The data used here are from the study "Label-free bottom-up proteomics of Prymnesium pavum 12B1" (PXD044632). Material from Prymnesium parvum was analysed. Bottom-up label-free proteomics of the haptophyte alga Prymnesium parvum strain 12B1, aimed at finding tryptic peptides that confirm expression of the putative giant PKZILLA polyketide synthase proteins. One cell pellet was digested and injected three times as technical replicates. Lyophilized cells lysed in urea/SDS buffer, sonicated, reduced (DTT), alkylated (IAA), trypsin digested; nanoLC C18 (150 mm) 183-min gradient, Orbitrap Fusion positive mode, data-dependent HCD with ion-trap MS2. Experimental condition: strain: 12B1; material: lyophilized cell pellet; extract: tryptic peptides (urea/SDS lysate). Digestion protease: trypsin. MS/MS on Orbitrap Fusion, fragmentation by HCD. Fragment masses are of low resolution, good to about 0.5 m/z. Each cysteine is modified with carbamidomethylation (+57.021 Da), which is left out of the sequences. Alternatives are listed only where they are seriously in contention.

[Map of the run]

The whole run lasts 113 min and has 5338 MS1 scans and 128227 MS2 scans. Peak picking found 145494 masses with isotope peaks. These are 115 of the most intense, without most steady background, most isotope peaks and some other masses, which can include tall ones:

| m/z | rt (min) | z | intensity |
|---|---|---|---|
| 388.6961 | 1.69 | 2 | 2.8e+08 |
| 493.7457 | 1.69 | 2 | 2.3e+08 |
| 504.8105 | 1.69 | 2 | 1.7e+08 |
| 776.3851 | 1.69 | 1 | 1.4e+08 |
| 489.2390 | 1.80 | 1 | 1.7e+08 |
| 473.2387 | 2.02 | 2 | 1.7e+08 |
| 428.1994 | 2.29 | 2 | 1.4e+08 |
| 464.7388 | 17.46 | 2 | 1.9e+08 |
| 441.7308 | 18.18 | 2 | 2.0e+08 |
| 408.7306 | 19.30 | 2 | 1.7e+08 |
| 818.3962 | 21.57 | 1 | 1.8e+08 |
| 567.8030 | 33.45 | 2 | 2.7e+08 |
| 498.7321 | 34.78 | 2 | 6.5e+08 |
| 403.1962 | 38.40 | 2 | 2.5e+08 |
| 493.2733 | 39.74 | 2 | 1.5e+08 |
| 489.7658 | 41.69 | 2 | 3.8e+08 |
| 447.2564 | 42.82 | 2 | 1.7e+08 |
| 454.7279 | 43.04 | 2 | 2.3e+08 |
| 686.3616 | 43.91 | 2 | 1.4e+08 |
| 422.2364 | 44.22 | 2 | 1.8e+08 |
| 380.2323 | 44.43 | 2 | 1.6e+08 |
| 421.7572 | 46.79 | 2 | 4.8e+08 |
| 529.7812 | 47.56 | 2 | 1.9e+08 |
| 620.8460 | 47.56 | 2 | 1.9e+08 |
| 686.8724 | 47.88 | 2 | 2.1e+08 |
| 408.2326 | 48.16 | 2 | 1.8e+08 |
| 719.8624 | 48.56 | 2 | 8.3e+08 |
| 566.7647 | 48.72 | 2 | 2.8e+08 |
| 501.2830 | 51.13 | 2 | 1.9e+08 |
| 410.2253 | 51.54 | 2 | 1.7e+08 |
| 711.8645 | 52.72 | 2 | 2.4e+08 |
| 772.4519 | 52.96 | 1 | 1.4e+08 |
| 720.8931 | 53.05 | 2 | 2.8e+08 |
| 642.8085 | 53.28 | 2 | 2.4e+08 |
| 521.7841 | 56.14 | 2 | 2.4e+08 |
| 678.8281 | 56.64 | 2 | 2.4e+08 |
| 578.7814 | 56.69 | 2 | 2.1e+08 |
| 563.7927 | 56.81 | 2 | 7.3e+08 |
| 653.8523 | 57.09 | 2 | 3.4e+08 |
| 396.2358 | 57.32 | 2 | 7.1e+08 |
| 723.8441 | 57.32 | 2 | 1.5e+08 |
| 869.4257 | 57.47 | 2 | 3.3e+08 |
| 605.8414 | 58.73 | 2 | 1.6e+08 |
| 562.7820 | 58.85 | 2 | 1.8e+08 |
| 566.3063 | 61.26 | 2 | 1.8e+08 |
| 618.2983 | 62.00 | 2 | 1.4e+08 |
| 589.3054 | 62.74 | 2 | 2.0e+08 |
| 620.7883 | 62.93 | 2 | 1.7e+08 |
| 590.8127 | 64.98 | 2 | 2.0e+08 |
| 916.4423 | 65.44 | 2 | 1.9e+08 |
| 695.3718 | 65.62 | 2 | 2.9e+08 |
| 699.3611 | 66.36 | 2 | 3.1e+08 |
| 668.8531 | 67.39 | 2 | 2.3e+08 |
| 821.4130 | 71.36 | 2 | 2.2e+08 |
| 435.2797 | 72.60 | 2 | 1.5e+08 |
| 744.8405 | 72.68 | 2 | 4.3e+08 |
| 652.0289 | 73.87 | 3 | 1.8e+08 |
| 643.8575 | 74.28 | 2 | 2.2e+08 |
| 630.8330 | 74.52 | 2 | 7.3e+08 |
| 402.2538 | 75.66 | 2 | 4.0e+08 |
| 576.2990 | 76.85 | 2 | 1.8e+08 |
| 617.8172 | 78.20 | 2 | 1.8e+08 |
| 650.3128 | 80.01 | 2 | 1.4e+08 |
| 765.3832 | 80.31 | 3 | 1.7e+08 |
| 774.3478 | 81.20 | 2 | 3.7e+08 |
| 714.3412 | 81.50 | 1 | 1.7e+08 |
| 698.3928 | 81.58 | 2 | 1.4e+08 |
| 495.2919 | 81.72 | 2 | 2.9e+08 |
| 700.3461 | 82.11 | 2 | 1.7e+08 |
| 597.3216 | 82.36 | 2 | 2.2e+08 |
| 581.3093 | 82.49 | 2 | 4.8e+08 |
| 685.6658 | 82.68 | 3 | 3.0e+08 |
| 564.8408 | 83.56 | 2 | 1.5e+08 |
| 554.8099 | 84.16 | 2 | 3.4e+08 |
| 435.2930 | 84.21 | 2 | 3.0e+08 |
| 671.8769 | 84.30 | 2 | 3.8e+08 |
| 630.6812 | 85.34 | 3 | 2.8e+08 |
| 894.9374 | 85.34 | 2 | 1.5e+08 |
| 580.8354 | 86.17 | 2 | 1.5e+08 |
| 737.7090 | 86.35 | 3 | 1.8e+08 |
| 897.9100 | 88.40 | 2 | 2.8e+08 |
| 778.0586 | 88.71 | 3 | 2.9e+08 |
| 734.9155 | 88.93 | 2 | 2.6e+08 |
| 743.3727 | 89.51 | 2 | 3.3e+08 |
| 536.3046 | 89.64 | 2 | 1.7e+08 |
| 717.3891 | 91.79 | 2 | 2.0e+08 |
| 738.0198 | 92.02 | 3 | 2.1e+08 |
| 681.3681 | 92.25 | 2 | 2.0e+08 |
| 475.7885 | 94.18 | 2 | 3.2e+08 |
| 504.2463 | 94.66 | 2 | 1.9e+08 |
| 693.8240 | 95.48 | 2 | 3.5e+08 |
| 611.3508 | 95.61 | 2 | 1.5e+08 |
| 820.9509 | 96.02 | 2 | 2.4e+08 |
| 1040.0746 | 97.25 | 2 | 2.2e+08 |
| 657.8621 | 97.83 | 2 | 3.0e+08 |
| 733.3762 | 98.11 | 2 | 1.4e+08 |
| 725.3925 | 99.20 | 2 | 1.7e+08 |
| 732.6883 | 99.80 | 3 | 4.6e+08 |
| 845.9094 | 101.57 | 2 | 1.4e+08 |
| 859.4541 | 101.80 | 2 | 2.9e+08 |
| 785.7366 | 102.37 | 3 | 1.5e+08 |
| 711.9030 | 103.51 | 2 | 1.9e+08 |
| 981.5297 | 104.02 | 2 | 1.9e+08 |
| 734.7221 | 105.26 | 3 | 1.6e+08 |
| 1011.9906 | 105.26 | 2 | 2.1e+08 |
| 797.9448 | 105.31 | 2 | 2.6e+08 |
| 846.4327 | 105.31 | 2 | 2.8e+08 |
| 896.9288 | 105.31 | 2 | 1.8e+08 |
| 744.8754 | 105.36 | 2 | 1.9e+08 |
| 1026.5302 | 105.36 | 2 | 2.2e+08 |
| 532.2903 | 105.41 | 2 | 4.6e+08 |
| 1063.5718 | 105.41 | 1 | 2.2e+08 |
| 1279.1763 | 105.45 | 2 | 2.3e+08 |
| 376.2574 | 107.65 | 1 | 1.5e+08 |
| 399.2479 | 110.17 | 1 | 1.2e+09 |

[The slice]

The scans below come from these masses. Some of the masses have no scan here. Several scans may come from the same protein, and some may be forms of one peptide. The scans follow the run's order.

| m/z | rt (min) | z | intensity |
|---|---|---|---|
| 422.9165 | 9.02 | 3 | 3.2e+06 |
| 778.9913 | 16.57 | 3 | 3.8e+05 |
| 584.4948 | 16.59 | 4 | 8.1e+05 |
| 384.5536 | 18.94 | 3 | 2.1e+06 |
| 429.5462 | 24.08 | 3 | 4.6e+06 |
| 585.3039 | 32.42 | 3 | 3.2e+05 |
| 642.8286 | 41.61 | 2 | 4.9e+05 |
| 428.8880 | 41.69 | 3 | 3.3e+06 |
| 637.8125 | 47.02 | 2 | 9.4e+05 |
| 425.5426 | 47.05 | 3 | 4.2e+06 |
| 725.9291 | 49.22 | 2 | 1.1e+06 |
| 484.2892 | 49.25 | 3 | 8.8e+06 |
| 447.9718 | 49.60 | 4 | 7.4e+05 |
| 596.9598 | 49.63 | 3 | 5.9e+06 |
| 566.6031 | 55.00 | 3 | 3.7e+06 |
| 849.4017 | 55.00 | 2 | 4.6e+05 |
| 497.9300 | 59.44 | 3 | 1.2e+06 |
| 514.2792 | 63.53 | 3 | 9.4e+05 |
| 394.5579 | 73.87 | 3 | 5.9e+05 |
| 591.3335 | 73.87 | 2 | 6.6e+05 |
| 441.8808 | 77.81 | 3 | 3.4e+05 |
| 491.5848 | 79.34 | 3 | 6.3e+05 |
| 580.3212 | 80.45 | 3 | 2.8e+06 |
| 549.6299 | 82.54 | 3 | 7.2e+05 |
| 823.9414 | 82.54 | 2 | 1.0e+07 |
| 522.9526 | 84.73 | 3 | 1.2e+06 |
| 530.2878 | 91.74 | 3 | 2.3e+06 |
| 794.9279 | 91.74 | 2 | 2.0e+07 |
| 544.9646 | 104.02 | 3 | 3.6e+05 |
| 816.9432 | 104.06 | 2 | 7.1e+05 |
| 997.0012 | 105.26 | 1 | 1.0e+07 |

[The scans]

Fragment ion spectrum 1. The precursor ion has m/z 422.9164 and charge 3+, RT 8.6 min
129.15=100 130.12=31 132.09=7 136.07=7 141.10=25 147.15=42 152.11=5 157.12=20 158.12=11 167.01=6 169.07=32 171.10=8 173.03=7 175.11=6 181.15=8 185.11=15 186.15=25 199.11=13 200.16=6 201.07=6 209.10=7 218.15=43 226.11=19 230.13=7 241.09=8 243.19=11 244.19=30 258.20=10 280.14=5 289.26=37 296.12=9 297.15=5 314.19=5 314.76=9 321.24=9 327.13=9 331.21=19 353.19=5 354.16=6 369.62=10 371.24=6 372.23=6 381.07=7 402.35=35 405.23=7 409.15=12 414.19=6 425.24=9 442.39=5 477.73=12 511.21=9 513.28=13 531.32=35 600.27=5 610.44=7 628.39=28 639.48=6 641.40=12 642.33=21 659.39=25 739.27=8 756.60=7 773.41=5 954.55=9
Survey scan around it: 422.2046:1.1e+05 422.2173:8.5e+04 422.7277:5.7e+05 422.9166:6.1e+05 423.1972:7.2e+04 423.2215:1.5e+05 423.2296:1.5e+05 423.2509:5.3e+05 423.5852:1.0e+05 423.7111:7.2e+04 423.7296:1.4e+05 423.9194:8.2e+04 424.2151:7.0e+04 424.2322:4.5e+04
Ions assigned:
129.15  y(1)-18
147.15  y(1)
157.12  b(3)^2
209.10  b(2)-17
226.11  b(2)
244.19  y(2)
296.12  b(3)-17
314.19  y(3)-17
314.76  y(6)^2
331.21  y(3)
477.73  y(9)^2
511.21  b(5)
513.28  y(5)-18
531.32  y(5)
628.39  y(6)
639.48  b(6)
756.60  y(7)
954.55  y(9)
Proposed peptide: KPSPTKPTVSPK
How sure: confident

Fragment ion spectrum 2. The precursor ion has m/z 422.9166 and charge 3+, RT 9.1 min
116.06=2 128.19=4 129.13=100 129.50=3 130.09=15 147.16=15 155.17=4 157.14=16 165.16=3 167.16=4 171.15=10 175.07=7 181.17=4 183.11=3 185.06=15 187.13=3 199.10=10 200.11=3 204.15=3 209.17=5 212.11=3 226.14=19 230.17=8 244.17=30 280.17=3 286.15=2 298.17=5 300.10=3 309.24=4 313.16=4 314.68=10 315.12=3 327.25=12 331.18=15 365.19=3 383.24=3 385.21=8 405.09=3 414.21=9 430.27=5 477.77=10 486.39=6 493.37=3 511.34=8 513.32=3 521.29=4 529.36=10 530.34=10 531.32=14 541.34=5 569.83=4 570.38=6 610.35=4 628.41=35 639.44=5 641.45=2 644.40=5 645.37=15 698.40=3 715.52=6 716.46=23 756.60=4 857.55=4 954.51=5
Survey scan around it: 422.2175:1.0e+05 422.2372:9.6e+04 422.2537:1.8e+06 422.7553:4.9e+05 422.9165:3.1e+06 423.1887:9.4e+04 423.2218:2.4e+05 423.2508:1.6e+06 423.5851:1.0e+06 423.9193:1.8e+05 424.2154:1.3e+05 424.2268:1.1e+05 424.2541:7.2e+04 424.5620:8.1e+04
Same precursor as scan 1. Shared peaks include scan 1's y(2), y(3), y(5), y(6), y(6)^2, y(7), y(9) and y(9)^2.
Ions assigned:
129.13  y(1)-18
147.16  y(1)
157.14  b(3)^2
209.17  b(2)-17
226.14  b(2)
244.17  y(2)
314.68  y(6)^2
331.18  y(3)
430.27  y(4)
477.77  y(9)^2
493.37  b(5)-18
511.34  b(5)
513.32  y(5)-18
521.29  y(10)^2
531.32  y(5)
569.83  y(11)^2
610.35  y(6)-18
628.41  y(6)
639.44  b(6)
756.60  y(7)
857.55  y(8)
954.51  y(9)
Proposed peptide: KPSPTKPTVSPK
How sure: confident

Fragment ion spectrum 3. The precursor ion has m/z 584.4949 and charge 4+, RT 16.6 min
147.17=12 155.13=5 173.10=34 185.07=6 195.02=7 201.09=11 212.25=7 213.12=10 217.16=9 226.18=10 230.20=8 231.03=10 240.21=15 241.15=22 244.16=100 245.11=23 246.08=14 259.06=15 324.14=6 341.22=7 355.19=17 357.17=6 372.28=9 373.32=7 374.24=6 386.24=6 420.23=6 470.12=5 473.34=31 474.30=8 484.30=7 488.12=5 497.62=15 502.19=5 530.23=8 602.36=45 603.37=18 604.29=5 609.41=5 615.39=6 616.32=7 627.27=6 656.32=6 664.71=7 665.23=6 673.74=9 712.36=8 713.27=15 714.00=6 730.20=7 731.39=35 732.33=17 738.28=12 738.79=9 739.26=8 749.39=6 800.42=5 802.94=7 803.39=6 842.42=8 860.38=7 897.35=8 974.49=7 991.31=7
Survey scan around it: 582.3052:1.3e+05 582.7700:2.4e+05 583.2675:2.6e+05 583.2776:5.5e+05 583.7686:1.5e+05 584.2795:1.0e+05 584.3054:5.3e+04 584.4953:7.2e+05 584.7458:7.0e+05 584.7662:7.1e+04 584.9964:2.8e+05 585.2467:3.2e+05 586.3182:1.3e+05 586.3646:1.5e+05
Ions assigned:
147.17  y(1)
173.10  a(2)
201.09  b(2)
226.18  y(2)-18
244.16  y(2)
355.19  y(3)-17
372.28  y(3)
386.24  b(4)
473.34  y(4)
474.30  y(4)+i
497.62  y(12)^3
602.36  y(5)
603.37  y(5)+i
609.41  b(11)^2
615.39  b(6)
673.74  b(12)^2
713.27  b(7)-17
731.39  y(6)
732.33  y(6)+i
738.28  b(13)^2
802.94  b(14)^2
842.42  y(7)-18
860.38  y(7)
974.49  b(9)
Proposed peptide: AEKGNDDDEKDEEEEETQPK
How sure: confident

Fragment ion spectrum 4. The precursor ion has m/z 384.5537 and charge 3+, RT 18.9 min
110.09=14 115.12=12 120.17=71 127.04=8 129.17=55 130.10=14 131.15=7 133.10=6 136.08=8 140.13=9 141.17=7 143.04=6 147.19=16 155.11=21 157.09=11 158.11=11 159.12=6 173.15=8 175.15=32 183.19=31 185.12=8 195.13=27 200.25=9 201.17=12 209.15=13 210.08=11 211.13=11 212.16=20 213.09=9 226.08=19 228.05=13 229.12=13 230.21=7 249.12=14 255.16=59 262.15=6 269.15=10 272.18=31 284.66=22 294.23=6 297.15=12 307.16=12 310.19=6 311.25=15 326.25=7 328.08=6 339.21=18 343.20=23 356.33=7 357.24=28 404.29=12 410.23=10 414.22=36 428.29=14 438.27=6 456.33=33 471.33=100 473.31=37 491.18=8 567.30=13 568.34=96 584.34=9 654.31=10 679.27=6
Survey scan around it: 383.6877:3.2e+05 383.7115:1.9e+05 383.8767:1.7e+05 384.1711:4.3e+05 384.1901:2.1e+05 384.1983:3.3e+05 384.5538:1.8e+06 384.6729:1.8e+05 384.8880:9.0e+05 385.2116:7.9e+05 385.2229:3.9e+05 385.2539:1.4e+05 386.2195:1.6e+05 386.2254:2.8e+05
Ions assigned:
157.09  y(1)-18
158.11  y(1)-17
175.15  y(1)
200.25  a(2)
255.16  y(2)-17
272.18  y(2)
284.66  y(6)^2
326.25  y(3)-17
339.21  b(3)-18
343.20  y(3)
357.24  b(3)
414.22  y(4)
428.29  a(4)
438.27  b(4)-18
456.33  b(4)
471.33  y(5)
568.34  y(6)
584.34  b(5)
Proposed peptide: KVEVQPGAAPR
How sure: confident

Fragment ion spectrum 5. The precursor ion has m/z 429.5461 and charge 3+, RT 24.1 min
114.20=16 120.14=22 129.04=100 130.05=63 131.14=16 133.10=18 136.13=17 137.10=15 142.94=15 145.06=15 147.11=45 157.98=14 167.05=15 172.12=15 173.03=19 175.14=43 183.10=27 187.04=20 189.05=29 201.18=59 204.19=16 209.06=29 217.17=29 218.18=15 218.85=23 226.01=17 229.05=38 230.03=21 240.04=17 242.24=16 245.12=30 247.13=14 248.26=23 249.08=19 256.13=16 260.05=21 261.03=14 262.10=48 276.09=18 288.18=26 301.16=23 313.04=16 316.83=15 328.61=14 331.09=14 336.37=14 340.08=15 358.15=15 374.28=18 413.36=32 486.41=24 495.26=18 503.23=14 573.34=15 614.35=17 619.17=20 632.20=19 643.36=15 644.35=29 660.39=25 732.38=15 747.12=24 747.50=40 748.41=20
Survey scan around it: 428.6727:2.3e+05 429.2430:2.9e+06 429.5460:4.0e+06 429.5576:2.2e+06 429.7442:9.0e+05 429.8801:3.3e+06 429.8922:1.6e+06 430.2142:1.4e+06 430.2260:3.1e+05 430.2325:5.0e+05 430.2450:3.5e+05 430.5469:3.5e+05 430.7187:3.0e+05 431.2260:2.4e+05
Ions assigned:
129.04  a(1) or y(1)-18
136.13  b(2)^2
147.11  y(1)
204.19  y(2)
301.16  y(3)-18
358.15  b(3)
643.36  b(6)
644.35  y(6)
Proposed peptide: RNSLDGPDIDGK
How sure: unlikely

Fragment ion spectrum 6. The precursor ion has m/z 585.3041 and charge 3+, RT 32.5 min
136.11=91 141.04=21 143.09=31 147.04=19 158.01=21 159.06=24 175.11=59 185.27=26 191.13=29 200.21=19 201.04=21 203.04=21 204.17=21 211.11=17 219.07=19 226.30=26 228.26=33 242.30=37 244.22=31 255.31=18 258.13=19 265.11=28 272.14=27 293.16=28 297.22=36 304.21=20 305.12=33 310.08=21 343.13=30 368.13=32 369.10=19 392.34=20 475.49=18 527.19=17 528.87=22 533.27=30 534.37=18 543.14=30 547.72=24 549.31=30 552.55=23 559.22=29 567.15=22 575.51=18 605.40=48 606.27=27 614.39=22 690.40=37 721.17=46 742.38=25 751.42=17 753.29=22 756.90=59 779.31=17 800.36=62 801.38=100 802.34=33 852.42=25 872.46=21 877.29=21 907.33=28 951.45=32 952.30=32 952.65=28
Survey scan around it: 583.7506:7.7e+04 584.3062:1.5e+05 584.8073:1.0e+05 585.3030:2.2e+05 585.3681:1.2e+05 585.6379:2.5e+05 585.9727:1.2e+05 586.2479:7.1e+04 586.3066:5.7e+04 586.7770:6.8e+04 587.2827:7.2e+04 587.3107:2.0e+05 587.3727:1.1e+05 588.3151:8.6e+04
Ions assigned:
147.04  y(1)
242.30  b(2)
272.14  b(5)^2
305.12  y(3)
392.34  y(4)
527.19  y(11)^2
543.14  b(5)
547.72  y(17)^3
575.51  b(11)^2
605.40  y(7)
721.17  y(15)^2
742.38  y(8)
756.90  y(16)^2
952.30  y(10)
Proposed peptide: LKADDGTTPLHAAASTGK
How sure: confident

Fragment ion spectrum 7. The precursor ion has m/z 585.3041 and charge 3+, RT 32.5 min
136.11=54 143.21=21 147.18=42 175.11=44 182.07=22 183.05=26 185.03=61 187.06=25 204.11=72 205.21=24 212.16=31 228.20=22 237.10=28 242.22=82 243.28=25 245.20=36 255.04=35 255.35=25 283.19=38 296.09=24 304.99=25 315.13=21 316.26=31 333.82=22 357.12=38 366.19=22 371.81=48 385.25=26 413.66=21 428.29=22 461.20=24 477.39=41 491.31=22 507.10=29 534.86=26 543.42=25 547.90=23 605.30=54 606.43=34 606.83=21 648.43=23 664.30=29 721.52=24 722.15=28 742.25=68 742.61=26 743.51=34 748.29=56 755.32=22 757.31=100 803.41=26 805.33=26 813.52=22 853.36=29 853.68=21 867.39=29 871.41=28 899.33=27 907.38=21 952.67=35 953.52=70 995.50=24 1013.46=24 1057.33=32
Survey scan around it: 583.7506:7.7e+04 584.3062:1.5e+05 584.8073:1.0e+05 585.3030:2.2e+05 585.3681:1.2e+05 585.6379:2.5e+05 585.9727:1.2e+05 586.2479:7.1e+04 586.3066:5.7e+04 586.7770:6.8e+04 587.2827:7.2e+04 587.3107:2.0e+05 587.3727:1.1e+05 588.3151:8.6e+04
Same precursor as scan 6 and at about the same time. The peaks in common include scan 6's b(5), y(1), y(7), y(8), y(10), y(15)^2, y(16)^2 and y(17)^3.
Ions assigned:
147.18  y(1)
187.06  y(2)-17
204.11  y(2)
242.22  b(2)
371.81  y(8)^2
428.29  b(4) or y(9)^2
507.10  b(10)^2
543.42  b(5)
547.90  y(17)^3
605.30  y(7)
664.30  y(14)^2
721.52  y(15)^2
742.25  y(8)
757.31  y(16)^2
899.33  b(9)
952.67  y(10)
Proposed peptide: LKADDGTTPLHAAASTGK
How sure: confident

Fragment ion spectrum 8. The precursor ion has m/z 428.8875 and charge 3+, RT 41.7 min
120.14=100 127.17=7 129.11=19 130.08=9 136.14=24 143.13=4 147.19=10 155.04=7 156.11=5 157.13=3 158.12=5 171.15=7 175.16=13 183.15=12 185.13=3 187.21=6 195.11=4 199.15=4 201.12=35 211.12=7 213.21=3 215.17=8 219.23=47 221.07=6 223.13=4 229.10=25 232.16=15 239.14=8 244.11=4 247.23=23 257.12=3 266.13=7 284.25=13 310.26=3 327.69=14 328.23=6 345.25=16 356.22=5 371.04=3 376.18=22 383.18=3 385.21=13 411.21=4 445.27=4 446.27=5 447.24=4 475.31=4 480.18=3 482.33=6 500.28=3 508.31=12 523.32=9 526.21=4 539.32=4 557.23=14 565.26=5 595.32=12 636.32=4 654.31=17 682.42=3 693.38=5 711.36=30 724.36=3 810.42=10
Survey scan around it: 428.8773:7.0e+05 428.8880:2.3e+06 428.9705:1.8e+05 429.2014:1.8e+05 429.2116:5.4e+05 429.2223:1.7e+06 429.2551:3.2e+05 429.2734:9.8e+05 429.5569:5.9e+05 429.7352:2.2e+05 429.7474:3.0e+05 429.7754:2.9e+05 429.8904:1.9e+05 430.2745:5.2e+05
Ions assigned:
120.14  Imm-F
129.11  y(1)-18
147.19  y(1)
219.23  a(2)
229.10  b(2)-18
247.23  b(2)
266.13  y(2)-18
284.25  y(2)
327.69  y(6)^2
376.18  b(3)
385.21  y(3)
475.31  b(4)
500.28  y(4)
557.23  y(5)
636.32  y(6)-18
654.31  y(6)
693.38  y(7)-18
711.36  y(7)
810.42  y(8)
Proposed peptide: FVEVVGPGDTHK
How sure: confident

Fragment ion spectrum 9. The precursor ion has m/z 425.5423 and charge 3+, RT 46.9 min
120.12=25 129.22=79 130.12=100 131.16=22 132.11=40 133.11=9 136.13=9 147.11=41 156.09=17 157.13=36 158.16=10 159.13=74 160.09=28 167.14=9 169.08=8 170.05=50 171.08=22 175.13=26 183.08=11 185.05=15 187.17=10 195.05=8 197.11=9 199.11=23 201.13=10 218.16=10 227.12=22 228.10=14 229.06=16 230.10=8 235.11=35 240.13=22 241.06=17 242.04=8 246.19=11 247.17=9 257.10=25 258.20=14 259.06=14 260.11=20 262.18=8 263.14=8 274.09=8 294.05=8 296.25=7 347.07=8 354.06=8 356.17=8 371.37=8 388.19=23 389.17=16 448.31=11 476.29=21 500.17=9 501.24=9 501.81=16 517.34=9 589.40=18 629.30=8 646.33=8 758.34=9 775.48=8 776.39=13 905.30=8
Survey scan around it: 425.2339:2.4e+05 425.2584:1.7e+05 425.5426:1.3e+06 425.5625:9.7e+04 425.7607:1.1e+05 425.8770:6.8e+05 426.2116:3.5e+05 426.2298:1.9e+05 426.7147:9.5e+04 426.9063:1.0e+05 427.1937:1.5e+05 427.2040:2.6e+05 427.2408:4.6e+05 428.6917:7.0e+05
Ions assigned:
147.11  y(1)
159.13  Imm-W
260.11  y(2)
274.09  b(2)
388.19  y(3) or y(6)^2
500.17  b(4)
501.24  y(8)^2
517.34  y(4)
629.30  b(5) or y(5)-17
646.33  y(5)
758.34  b(6) or y(6)-17
775.48  y(6)
Proposed peptide: WSPEEEEKLK
How sure: probable

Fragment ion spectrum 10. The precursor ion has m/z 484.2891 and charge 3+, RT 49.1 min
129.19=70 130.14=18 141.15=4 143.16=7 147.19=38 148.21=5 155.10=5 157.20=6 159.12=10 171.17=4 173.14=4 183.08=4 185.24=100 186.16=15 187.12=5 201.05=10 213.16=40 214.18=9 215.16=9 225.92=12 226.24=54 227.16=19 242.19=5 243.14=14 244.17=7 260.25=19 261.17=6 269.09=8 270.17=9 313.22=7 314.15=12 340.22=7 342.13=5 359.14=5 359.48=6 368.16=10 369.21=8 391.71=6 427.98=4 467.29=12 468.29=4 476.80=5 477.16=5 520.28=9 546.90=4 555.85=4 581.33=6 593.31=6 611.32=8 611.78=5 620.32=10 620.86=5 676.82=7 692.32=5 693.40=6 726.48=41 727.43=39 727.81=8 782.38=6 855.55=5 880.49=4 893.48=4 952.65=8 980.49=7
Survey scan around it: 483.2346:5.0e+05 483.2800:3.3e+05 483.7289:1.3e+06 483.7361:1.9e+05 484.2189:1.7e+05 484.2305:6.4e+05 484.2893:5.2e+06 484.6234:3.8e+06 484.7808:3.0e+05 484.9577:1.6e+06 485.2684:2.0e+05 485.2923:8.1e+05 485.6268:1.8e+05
Ions assigned:
129.19  y(1)-18
147.19  y(1)
185.24  a(2)
213.16  b(2)
242.19  y(2)-18
243.14  y(2)-17
260.25  y(2)
314.15  a(3)
359.48  y(3)
427.98  y(9)^2
520.28  y(11)^2
620.32  y(13)^2
726.48  y(8)
Proposed peptide: VLEASPKPGGGVVLK
How sure: confident

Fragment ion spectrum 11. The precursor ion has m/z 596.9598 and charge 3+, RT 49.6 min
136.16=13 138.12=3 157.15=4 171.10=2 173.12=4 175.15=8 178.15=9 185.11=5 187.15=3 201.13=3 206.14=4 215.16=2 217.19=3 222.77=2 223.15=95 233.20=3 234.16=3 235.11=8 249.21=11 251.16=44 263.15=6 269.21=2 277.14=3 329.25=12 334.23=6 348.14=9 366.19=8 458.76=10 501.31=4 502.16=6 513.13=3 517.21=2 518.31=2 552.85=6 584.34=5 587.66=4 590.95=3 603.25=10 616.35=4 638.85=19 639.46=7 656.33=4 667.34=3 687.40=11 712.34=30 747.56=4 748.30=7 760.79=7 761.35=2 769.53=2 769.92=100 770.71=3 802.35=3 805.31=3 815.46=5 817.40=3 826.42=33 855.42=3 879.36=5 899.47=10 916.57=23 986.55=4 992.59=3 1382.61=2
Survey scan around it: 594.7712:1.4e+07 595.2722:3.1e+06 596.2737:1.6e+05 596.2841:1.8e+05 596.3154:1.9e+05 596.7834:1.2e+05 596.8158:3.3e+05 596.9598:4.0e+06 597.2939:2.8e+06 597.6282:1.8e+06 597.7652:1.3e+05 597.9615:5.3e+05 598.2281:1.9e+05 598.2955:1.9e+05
Ions assigned:
136.16  Imm-Y
157.15  y(1)-18
175.15  y(1)
215.16  y(2)-17
223.15  a(2)
233.20  b(2)-18
251.16  b(2)
329.25  y(3)
348.14  b(3)-18
366.19  b(3)
458.76  y(9)^2
513.13  b(4)
552.85  y(11)^2
584.34  b(5)
603.25  y(12)^2
638.85  y(13)^2
656.33  y(7)
667.34  b(6)-18
712.34  y(14)^2
769.92  y(15)^2
817.40  y(16)-18^2
826.42  y(16)^2
855.42  b(8)-18
899.47  y(9)-17
916.57  y(9)
986.55  y(10)-17
Proposed peptide: HIDFATTSPYGGGRPGR
How sure: confident

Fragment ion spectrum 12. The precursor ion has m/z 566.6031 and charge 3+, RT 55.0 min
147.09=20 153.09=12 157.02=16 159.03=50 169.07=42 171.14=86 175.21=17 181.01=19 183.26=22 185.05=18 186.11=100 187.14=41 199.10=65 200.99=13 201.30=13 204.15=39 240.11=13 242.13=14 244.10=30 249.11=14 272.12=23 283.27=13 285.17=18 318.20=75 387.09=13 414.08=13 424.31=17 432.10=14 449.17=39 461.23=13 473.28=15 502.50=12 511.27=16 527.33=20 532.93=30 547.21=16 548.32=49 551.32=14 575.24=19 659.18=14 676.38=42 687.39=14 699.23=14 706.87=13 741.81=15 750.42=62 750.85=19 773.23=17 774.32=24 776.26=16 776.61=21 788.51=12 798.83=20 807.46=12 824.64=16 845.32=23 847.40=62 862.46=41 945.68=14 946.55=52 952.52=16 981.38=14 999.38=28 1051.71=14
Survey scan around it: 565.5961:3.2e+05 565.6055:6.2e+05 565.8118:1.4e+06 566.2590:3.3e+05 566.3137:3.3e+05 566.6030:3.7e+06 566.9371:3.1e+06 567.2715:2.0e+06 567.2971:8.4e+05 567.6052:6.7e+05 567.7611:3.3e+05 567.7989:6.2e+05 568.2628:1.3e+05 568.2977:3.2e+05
Ions assigned:
147.09  y(1)
159.03  Imm-W
171.14  a(2)
186.11  y(2)-18
199.10  b(2)
204.15  y(2)
318.20  y(3)
424.31  b(5)-18
449.17  y(4)
548.32  y(5)
676.38  y(6)
706.87  y(12)^2
750.42  y(13)^2
776.61  b(14)^2
798.83  y(14)^2
862.46  y(7)
999.38  y(8)
Proposed peptide: TPSGVEQHWQVMNGK
How sure: confident

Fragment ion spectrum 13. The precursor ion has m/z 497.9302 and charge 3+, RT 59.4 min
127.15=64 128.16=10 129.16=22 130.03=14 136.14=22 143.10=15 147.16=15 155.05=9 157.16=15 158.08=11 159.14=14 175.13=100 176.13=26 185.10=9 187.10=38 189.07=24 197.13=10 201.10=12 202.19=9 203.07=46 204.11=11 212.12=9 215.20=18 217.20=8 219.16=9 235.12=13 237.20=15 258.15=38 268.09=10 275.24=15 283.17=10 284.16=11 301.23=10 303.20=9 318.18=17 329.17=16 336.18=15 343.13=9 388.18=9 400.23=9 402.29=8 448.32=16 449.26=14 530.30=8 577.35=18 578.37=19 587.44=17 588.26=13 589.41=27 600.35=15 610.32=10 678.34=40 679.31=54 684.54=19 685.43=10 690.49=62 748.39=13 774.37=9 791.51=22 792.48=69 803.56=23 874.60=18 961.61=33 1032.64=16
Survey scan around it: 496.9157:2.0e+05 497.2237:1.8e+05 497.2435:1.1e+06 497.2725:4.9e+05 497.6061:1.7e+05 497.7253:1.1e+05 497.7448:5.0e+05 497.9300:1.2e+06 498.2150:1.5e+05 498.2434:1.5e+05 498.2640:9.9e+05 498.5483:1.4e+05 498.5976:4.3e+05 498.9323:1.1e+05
Ions assigned: no ion series assigned
Proposed peptide: not identified

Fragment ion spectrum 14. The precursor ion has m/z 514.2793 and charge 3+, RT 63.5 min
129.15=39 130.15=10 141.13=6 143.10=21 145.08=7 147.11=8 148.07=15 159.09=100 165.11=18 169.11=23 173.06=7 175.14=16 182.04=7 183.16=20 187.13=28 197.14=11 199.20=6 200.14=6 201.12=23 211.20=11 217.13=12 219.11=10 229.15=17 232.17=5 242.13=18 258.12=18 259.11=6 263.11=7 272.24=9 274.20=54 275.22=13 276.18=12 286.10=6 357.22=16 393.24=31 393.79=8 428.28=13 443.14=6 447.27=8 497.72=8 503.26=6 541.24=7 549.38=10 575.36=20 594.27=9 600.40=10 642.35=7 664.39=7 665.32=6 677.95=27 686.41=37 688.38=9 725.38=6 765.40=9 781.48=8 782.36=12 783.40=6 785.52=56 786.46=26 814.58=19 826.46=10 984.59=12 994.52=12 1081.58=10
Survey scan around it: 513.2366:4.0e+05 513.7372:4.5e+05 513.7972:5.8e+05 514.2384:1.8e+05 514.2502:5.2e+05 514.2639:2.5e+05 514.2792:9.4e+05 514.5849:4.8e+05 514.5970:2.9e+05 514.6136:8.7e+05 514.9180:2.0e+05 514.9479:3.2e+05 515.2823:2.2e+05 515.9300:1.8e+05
Ions assigned:
159.09  a(2)
169.11  b(2)-18
175.14  y(1)
187.13  b(2)
258.12  b(3)
272.24  y(7)^3
274.20  y(2)
428.28  b(9)^2
541.24  b(11)^2
549.38  y(10)^2
642.35  y(12)^2
677.95  y(13)^2
686.41  y(6)
814.58  y(7)
984.59  y(9)
1081.58  b(11)
Proposed peptide: SVAADLGIKPEADVR
How sure: confident

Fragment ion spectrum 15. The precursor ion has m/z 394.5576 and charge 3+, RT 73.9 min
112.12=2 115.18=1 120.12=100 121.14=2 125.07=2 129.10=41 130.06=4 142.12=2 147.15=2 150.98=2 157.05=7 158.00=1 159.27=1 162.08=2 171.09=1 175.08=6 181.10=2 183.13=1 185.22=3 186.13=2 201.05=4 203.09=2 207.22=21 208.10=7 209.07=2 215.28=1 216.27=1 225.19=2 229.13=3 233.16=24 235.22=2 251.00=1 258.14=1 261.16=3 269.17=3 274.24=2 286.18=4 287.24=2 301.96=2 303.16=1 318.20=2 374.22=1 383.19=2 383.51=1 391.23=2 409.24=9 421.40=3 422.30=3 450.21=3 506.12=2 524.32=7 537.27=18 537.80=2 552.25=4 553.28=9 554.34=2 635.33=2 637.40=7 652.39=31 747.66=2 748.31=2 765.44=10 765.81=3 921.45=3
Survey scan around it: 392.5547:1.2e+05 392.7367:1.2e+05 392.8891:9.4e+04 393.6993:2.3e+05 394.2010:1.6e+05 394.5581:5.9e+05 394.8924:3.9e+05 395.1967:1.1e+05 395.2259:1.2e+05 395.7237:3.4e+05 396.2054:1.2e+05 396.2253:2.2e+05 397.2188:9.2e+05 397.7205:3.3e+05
Ions assigned:
120.12  Imm-F
129.10  y(1)-18
233.16  a(2)
261.16  b(2)
269.17  y(4)^2
286.18  y(2)-17
450.21  y(3)
537.27  y(4)
652.39  y(5)
765.44  y(6)
921.45  y(8)
Proposed peptide: FIGVIDSFRK
How sure: confident

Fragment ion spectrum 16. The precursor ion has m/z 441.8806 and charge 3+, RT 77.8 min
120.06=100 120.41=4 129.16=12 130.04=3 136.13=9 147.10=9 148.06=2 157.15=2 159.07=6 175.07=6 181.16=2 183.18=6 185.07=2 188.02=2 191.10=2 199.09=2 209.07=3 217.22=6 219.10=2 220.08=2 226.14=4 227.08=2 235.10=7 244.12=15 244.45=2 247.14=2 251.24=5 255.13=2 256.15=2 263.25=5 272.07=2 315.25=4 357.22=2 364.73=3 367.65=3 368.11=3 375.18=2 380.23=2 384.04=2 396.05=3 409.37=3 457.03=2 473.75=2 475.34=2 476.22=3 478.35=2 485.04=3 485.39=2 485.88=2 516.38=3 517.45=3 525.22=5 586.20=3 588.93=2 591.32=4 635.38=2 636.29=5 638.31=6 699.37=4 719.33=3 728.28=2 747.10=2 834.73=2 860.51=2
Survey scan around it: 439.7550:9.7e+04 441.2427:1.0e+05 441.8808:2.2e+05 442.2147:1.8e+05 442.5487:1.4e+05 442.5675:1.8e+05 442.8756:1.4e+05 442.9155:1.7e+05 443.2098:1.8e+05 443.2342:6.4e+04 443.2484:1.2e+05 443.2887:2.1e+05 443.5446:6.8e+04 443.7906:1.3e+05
Ions assigned:
120.06  Imm-F
129.16  y(1)-18
136.13  Imm-Y
147.10  y(1)
226.14  y(2)-18
235.10  a(2)
244.12  y(2)
315.25  y(3)
364.73  y(6)^2
478.35  y(4)
525.22  b(4)
591.32  y(5)
Proposed peptide: FDDFAHLYAPK
How sure: confident

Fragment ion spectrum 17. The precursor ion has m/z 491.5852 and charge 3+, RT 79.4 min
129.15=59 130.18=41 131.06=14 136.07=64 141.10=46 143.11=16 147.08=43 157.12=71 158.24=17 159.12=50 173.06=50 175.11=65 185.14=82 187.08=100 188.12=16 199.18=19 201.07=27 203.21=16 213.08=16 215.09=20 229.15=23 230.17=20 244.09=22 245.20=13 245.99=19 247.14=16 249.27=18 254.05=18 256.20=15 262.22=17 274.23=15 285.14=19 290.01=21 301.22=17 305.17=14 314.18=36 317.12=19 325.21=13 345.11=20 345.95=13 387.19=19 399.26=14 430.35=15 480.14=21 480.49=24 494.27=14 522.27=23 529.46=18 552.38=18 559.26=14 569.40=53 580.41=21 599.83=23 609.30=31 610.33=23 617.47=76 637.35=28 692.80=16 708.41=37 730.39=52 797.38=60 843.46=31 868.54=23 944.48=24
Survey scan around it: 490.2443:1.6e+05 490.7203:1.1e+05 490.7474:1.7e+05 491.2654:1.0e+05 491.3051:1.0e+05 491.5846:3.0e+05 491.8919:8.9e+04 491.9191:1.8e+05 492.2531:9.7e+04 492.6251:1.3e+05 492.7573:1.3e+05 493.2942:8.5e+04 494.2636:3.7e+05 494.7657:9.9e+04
Ions assigned:
136.07  Imm-Y
157.12  y(1)-18
159.12  a(2)
175.11  y(1)
187.08  b(2)
229.15  y(2)-17
244.09  b(3)
317.12  y(3)
480.14  y(4)
529.46  y(9)^2
617.47  y(5)
730.39  y(6)
843.46  y(7)
944.48  y(8)
Proposed peptide: ADGDGLTLLHYAAR
How sure: confident

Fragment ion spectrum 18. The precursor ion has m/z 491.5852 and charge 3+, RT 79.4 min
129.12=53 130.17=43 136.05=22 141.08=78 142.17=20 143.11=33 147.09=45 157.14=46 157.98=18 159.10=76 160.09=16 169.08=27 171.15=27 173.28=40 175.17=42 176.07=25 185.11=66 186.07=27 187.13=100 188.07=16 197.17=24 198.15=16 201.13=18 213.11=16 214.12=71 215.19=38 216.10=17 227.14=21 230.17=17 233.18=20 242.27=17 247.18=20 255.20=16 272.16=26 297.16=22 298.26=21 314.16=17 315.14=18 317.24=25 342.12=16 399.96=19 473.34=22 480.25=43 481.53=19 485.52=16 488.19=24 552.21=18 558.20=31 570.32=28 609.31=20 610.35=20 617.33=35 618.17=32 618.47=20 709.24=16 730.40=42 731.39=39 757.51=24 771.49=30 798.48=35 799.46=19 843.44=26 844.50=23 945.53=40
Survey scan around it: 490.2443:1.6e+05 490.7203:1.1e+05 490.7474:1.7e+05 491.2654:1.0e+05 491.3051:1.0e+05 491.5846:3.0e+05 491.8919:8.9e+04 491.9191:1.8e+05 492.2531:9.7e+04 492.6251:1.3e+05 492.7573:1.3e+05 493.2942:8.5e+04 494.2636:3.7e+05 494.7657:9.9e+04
The same precursor as scan 17 and at about the same time. The peaks in common include that scan's b(2), y(1), y(3), y(4), y(5), y(6) and y(7).
Ions assigned:
136.05  Imm-Y
157.14  y(1)-18
159.10  a(2)
169.08  b(2)-18
175.17  y(1)
187.13  b(2)
317.24  y(3)
480.25  y(4)
558.20  y(10)^2
617.33  y(5)
730.40  y(6)
843.44  y(7)
Proposed peptide: ADGDGLTLLHYAAR
How sure: confident

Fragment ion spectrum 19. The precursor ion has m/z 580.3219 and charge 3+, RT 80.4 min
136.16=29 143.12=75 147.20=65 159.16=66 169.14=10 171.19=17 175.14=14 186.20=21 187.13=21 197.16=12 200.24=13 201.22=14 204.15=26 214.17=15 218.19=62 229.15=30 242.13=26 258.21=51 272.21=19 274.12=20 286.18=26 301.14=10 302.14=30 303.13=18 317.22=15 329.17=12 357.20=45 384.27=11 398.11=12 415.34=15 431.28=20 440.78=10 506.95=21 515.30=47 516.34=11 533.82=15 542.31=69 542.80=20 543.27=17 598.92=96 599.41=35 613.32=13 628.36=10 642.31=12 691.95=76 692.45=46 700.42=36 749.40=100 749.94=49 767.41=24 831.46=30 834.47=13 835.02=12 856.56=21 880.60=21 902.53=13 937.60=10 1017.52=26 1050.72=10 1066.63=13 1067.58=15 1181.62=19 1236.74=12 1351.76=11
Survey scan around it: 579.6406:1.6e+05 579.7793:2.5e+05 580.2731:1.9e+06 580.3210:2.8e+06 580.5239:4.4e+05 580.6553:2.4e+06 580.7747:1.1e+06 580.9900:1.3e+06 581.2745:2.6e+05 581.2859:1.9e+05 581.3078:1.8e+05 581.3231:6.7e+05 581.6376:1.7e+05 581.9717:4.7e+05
Ions assigned:
147.20  y(1)
159.16  Imm-W
200.24  y(2)-18
201.22  y(2)-17
214.17  a(3)
218.19  y(2)
242.13  b(3)
317.22  y(3)
329.17  a(4) or b(6)^2
357.20  b(4)
431.28  y(4)
506.95  y(9)^2
542.31  y(10)^2
598.92  y(11)^2
613.32  y(6)-18
628.36  a(6)
691.95  y(12)^2
749.40  y(13)^2
834.47  y(15)^2
856.56  y(8)
Proposed peptide: AGLDWIARPQTVNVAK
How sure: confident

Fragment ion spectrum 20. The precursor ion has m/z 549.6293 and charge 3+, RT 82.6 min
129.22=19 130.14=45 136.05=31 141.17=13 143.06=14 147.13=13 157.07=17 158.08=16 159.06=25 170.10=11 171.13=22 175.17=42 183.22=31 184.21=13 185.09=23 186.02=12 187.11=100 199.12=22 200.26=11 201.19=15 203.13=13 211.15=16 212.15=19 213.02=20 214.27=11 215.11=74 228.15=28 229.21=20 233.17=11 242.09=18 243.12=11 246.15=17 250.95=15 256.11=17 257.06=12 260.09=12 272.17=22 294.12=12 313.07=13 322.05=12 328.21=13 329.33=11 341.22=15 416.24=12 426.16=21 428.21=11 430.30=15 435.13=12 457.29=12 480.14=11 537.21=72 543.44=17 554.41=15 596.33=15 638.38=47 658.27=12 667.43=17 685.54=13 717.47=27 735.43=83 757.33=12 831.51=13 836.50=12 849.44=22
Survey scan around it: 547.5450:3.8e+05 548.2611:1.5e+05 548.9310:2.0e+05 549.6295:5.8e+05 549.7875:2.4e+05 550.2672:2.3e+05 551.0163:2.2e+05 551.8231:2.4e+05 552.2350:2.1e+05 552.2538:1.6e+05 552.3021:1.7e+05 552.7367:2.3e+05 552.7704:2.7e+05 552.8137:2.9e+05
Ions assigned:
175.17  y(1)
187.11  a(2)
215.11  b(2)
228.15  y(2)-18
246.15  y(2)
328.21  b(3)
480.14  y(4)
537.21  y(5)
596.33  y(12)^2 or b(6)-18
638.38  y(6)
667.43  b(7)-18
735.43  y(7)
849.44  y(8)
Proposed peptide: TIIQSAAINPTGFSAR
How sure: confident

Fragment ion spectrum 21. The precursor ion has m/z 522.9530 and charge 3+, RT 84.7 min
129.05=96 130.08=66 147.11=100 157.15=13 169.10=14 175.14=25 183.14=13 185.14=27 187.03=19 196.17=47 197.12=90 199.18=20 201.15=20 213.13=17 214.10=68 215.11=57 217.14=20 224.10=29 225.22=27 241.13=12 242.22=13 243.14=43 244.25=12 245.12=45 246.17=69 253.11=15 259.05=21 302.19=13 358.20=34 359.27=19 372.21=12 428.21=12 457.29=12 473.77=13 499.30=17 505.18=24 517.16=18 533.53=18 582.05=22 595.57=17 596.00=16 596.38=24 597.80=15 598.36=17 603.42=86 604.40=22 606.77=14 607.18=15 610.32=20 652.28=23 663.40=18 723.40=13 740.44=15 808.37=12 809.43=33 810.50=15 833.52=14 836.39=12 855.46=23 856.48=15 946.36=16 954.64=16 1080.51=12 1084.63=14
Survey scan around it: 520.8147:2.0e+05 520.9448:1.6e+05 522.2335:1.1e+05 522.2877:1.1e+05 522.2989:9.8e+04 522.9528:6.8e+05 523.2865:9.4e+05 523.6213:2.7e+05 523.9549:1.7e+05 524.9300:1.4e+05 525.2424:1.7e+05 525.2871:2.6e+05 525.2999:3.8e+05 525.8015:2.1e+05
Ions assigned:
129.05  y(1)-18
147.11  y(1)
214.10  a(2)
224.10  b(2)-18
242.22  b(2)
246.17  y(2)
302.19  y(5)^2
428.21  y(7)^2
473.77  b(8)-18^2
517.16  precursor-18^3
603.42  y(5)
604.40  y(5)+i
607.18  y(10)^2
663.40  y(11)^2
740.44  y(6)
855.46  y(7)
856.48  y(7)+i
954.64  y(8)
Proposed peptide: QLLEEVDHPFIVK
How sure: confident

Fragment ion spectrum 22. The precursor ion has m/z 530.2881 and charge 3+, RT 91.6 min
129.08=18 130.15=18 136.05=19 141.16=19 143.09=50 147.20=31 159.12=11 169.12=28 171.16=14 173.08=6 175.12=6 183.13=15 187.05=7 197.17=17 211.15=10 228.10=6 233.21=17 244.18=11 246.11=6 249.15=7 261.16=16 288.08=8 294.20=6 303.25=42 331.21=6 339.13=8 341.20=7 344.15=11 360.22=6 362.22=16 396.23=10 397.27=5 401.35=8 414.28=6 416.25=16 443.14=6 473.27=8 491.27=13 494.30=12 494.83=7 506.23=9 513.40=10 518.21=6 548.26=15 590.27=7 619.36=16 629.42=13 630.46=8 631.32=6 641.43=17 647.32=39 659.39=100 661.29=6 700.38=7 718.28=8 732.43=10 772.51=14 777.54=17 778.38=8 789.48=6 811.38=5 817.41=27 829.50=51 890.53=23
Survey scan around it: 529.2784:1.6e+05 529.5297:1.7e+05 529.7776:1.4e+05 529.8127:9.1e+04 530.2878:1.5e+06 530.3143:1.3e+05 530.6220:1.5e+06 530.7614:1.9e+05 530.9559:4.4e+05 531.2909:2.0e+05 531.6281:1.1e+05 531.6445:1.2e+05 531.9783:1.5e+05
Ions assigned:
129.08  y(1)-18
130.15  y(1)-17
136.05  Imm-Y
147.20  y(1)
169.12  a(2)
197.17  b(2)
228.10  y(2)-18
246.11  y(2)
303.25  y(3)
360.22  b(3)
416.25  y(4)
590.27  b(5)
619.36  a(6)
641.43  y(6)-18
647.32  b(6)
659.39  y(6)
772.51  y(7)
817.41  b(8)
829.50  y(8)
Proposed peptide: VPYTEGLGLENIGVK
How sure: confident

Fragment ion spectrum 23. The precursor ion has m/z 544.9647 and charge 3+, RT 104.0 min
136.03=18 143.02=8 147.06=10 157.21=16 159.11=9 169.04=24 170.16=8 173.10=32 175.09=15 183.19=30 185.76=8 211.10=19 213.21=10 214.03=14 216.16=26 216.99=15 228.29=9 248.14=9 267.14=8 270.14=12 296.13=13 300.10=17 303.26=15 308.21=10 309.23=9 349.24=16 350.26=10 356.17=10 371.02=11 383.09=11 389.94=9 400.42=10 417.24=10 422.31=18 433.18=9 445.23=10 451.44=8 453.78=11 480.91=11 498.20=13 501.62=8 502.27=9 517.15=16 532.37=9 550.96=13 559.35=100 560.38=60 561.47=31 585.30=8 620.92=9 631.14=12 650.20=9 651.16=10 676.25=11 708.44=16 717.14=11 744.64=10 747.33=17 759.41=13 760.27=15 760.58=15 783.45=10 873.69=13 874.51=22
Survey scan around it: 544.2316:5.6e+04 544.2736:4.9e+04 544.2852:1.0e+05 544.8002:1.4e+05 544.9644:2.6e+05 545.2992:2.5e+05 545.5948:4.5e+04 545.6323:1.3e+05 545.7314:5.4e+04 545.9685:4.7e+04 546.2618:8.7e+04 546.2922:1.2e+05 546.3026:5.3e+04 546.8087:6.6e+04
Ions assigned:
147.06  y(1)
216.16  b(2)
248.14  y(2)
349.24  y(3)
517.15  b(5)
559.35  y(5)
759.41  y(7)
760.27  y(14)^2
874.51  b(8)
Proposed peptide: NTVSDMIISIPITTK
How sure: confident

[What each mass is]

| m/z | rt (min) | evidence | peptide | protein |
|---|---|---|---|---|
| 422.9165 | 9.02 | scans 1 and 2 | KPSPTKPTVSPK | Uncharacterized protein (A0AB34JIK0) |
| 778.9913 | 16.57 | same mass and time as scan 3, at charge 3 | AEKGNDDDEKDEEEEETQPK | HMG box domain-containing protein (A0AB34INW2) |
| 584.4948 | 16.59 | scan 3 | AEKGNDDDEKDEEEEETQPK | HMG box domain-containing protein (A0AB34INW2) |
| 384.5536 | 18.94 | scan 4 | KVEVQPGAAPR | Uncharacterized protein (A0AB34K4G8) |
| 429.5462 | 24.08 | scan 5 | RNSLDGPDIDGK (only a guess) | - |
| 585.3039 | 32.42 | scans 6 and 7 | LKADDGTTPLHAAASTGK | Uncharacterized protein (A0AB34J4Z0) |
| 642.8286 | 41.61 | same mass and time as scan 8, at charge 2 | FVEVVGPGDTHK | Uncharacterized protein (A0AB34K4G8) |
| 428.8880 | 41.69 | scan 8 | FVEVVGPGDTHK | Uncharacterized protein (A0AB34K4G8) |
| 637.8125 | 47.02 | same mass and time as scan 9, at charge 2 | WSPEEEEKLK | Uncharacterized protein (A0AB34K8W1) |
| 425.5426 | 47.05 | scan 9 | WSPEEEEKLK | Uncharacterized protein (A0AB34K8W1) |
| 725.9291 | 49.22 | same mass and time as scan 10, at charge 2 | VLEASPKPGGGVVLK | Dihydrolipoyl dehydrogenase (A0AB34ITY1) |
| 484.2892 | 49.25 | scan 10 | VLEASPKPGGGVVLK | Dihydrolipoyl dehydrogenase (A0AB34ITY1) |
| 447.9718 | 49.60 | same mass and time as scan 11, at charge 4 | HIDFATTSPYGGGRPGR | 40S ribosomal protein S9 (A0AB34J926) |
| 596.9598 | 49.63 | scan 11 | HIDFATTSPYGGGRPGR | 40S ribosomal protein S9 (A0AB34J926) |
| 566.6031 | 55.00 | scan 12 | TPSGVEQHWQVMNGK | Uncharacterized protein (A0AB34K8W1) |
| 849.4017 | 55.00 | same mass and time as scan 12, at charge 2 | TPSGVEQHWQVMNGK | Uncharacterized protein (A0AB34K8W1) |
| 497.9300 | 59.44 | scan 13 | unassigned | - |
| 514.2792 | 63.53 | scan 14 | SVAADLGIKPEADVR | Trafficking protein particle complex subunit 11 (A0AB34J428) |
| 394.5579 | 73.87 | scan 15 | FIGVIDSFRK | Uncharacterized protein (A0AB34K4G8) |
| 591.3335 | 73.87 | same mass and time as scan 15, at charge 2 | FIGVIDSFRK | Uncharacterized protein (A0AB34K4G8) |
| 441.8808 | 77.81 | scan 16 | FDDFAHLYAPK | Sas10 C-terminal domain-containing protein (A0AB34KDJ5) |
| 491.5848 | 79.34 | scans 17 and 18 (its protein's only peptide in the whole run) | ADGDGLTLLHYAAR | Uncharacterized protein (A0AB34JCB6) (rests on one peptide) |
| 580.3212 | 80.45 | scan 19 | AGLDWIARPQTVNVAK | Uncharacterized protein (A0AB34K4G8) |
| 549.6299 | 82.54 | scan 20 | TIIQSAAINPTGFSAR | Gamma carbonic anhydrase (A0AB34IU48) |
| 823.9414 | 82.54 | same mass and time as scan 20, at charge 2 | TIIQSAAINPTGFSAR | Gamma carbonic anhydrase (A0AB34IU48) |
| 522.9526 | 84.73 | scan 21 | QLLEEVDHPFIVK | cGMP-dependent protein kinase (A0AB34IRN6) |
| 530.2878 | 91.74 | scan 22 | VPYTEGLGLENIGVK | Dihydrolipoyl dehydrogenase (A0AB34ITY1) |
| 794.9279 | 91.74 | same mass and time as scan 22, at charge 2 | VPYTEGLGLENIGVK | Dihydrolipoyl dehydrogenase (A0AB34ITY1) |
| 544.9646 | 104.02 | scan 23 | NTVSDMIISIPITTK | Calx-beta domain-containing protein (A0AB34JHG7) |
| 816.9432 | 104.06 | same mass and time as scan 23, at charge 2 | NTVSDMIISIPITTK | Calx-beta domain-containing protein (A0AB34JHG7) |
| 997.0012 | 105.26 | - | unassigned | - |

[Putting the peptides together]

- Scans 4, 8, 15 and 19: 4 peptides of Uncharacterized protein (AB1Y20_009519, A0AB34K4G8). These scans cover residues 318-333, 545-554, 1120-1130 and 1190-1201 of its 1374 residues.
- Scans 9 and 12: 2 peptides of Uncharacterized protein (AB1Y20_000739, A0AB34K8W1). These scans cover residues 200-214 and 281-290 of its 435 residues.
- Scans 10 and 22: 2 peptides of Dihydrolipoyl dehydrogenase (AB1Y20_007235, A0AB34ITY1). These scans cover residues 277-291 and 315-329 of its 507 residues.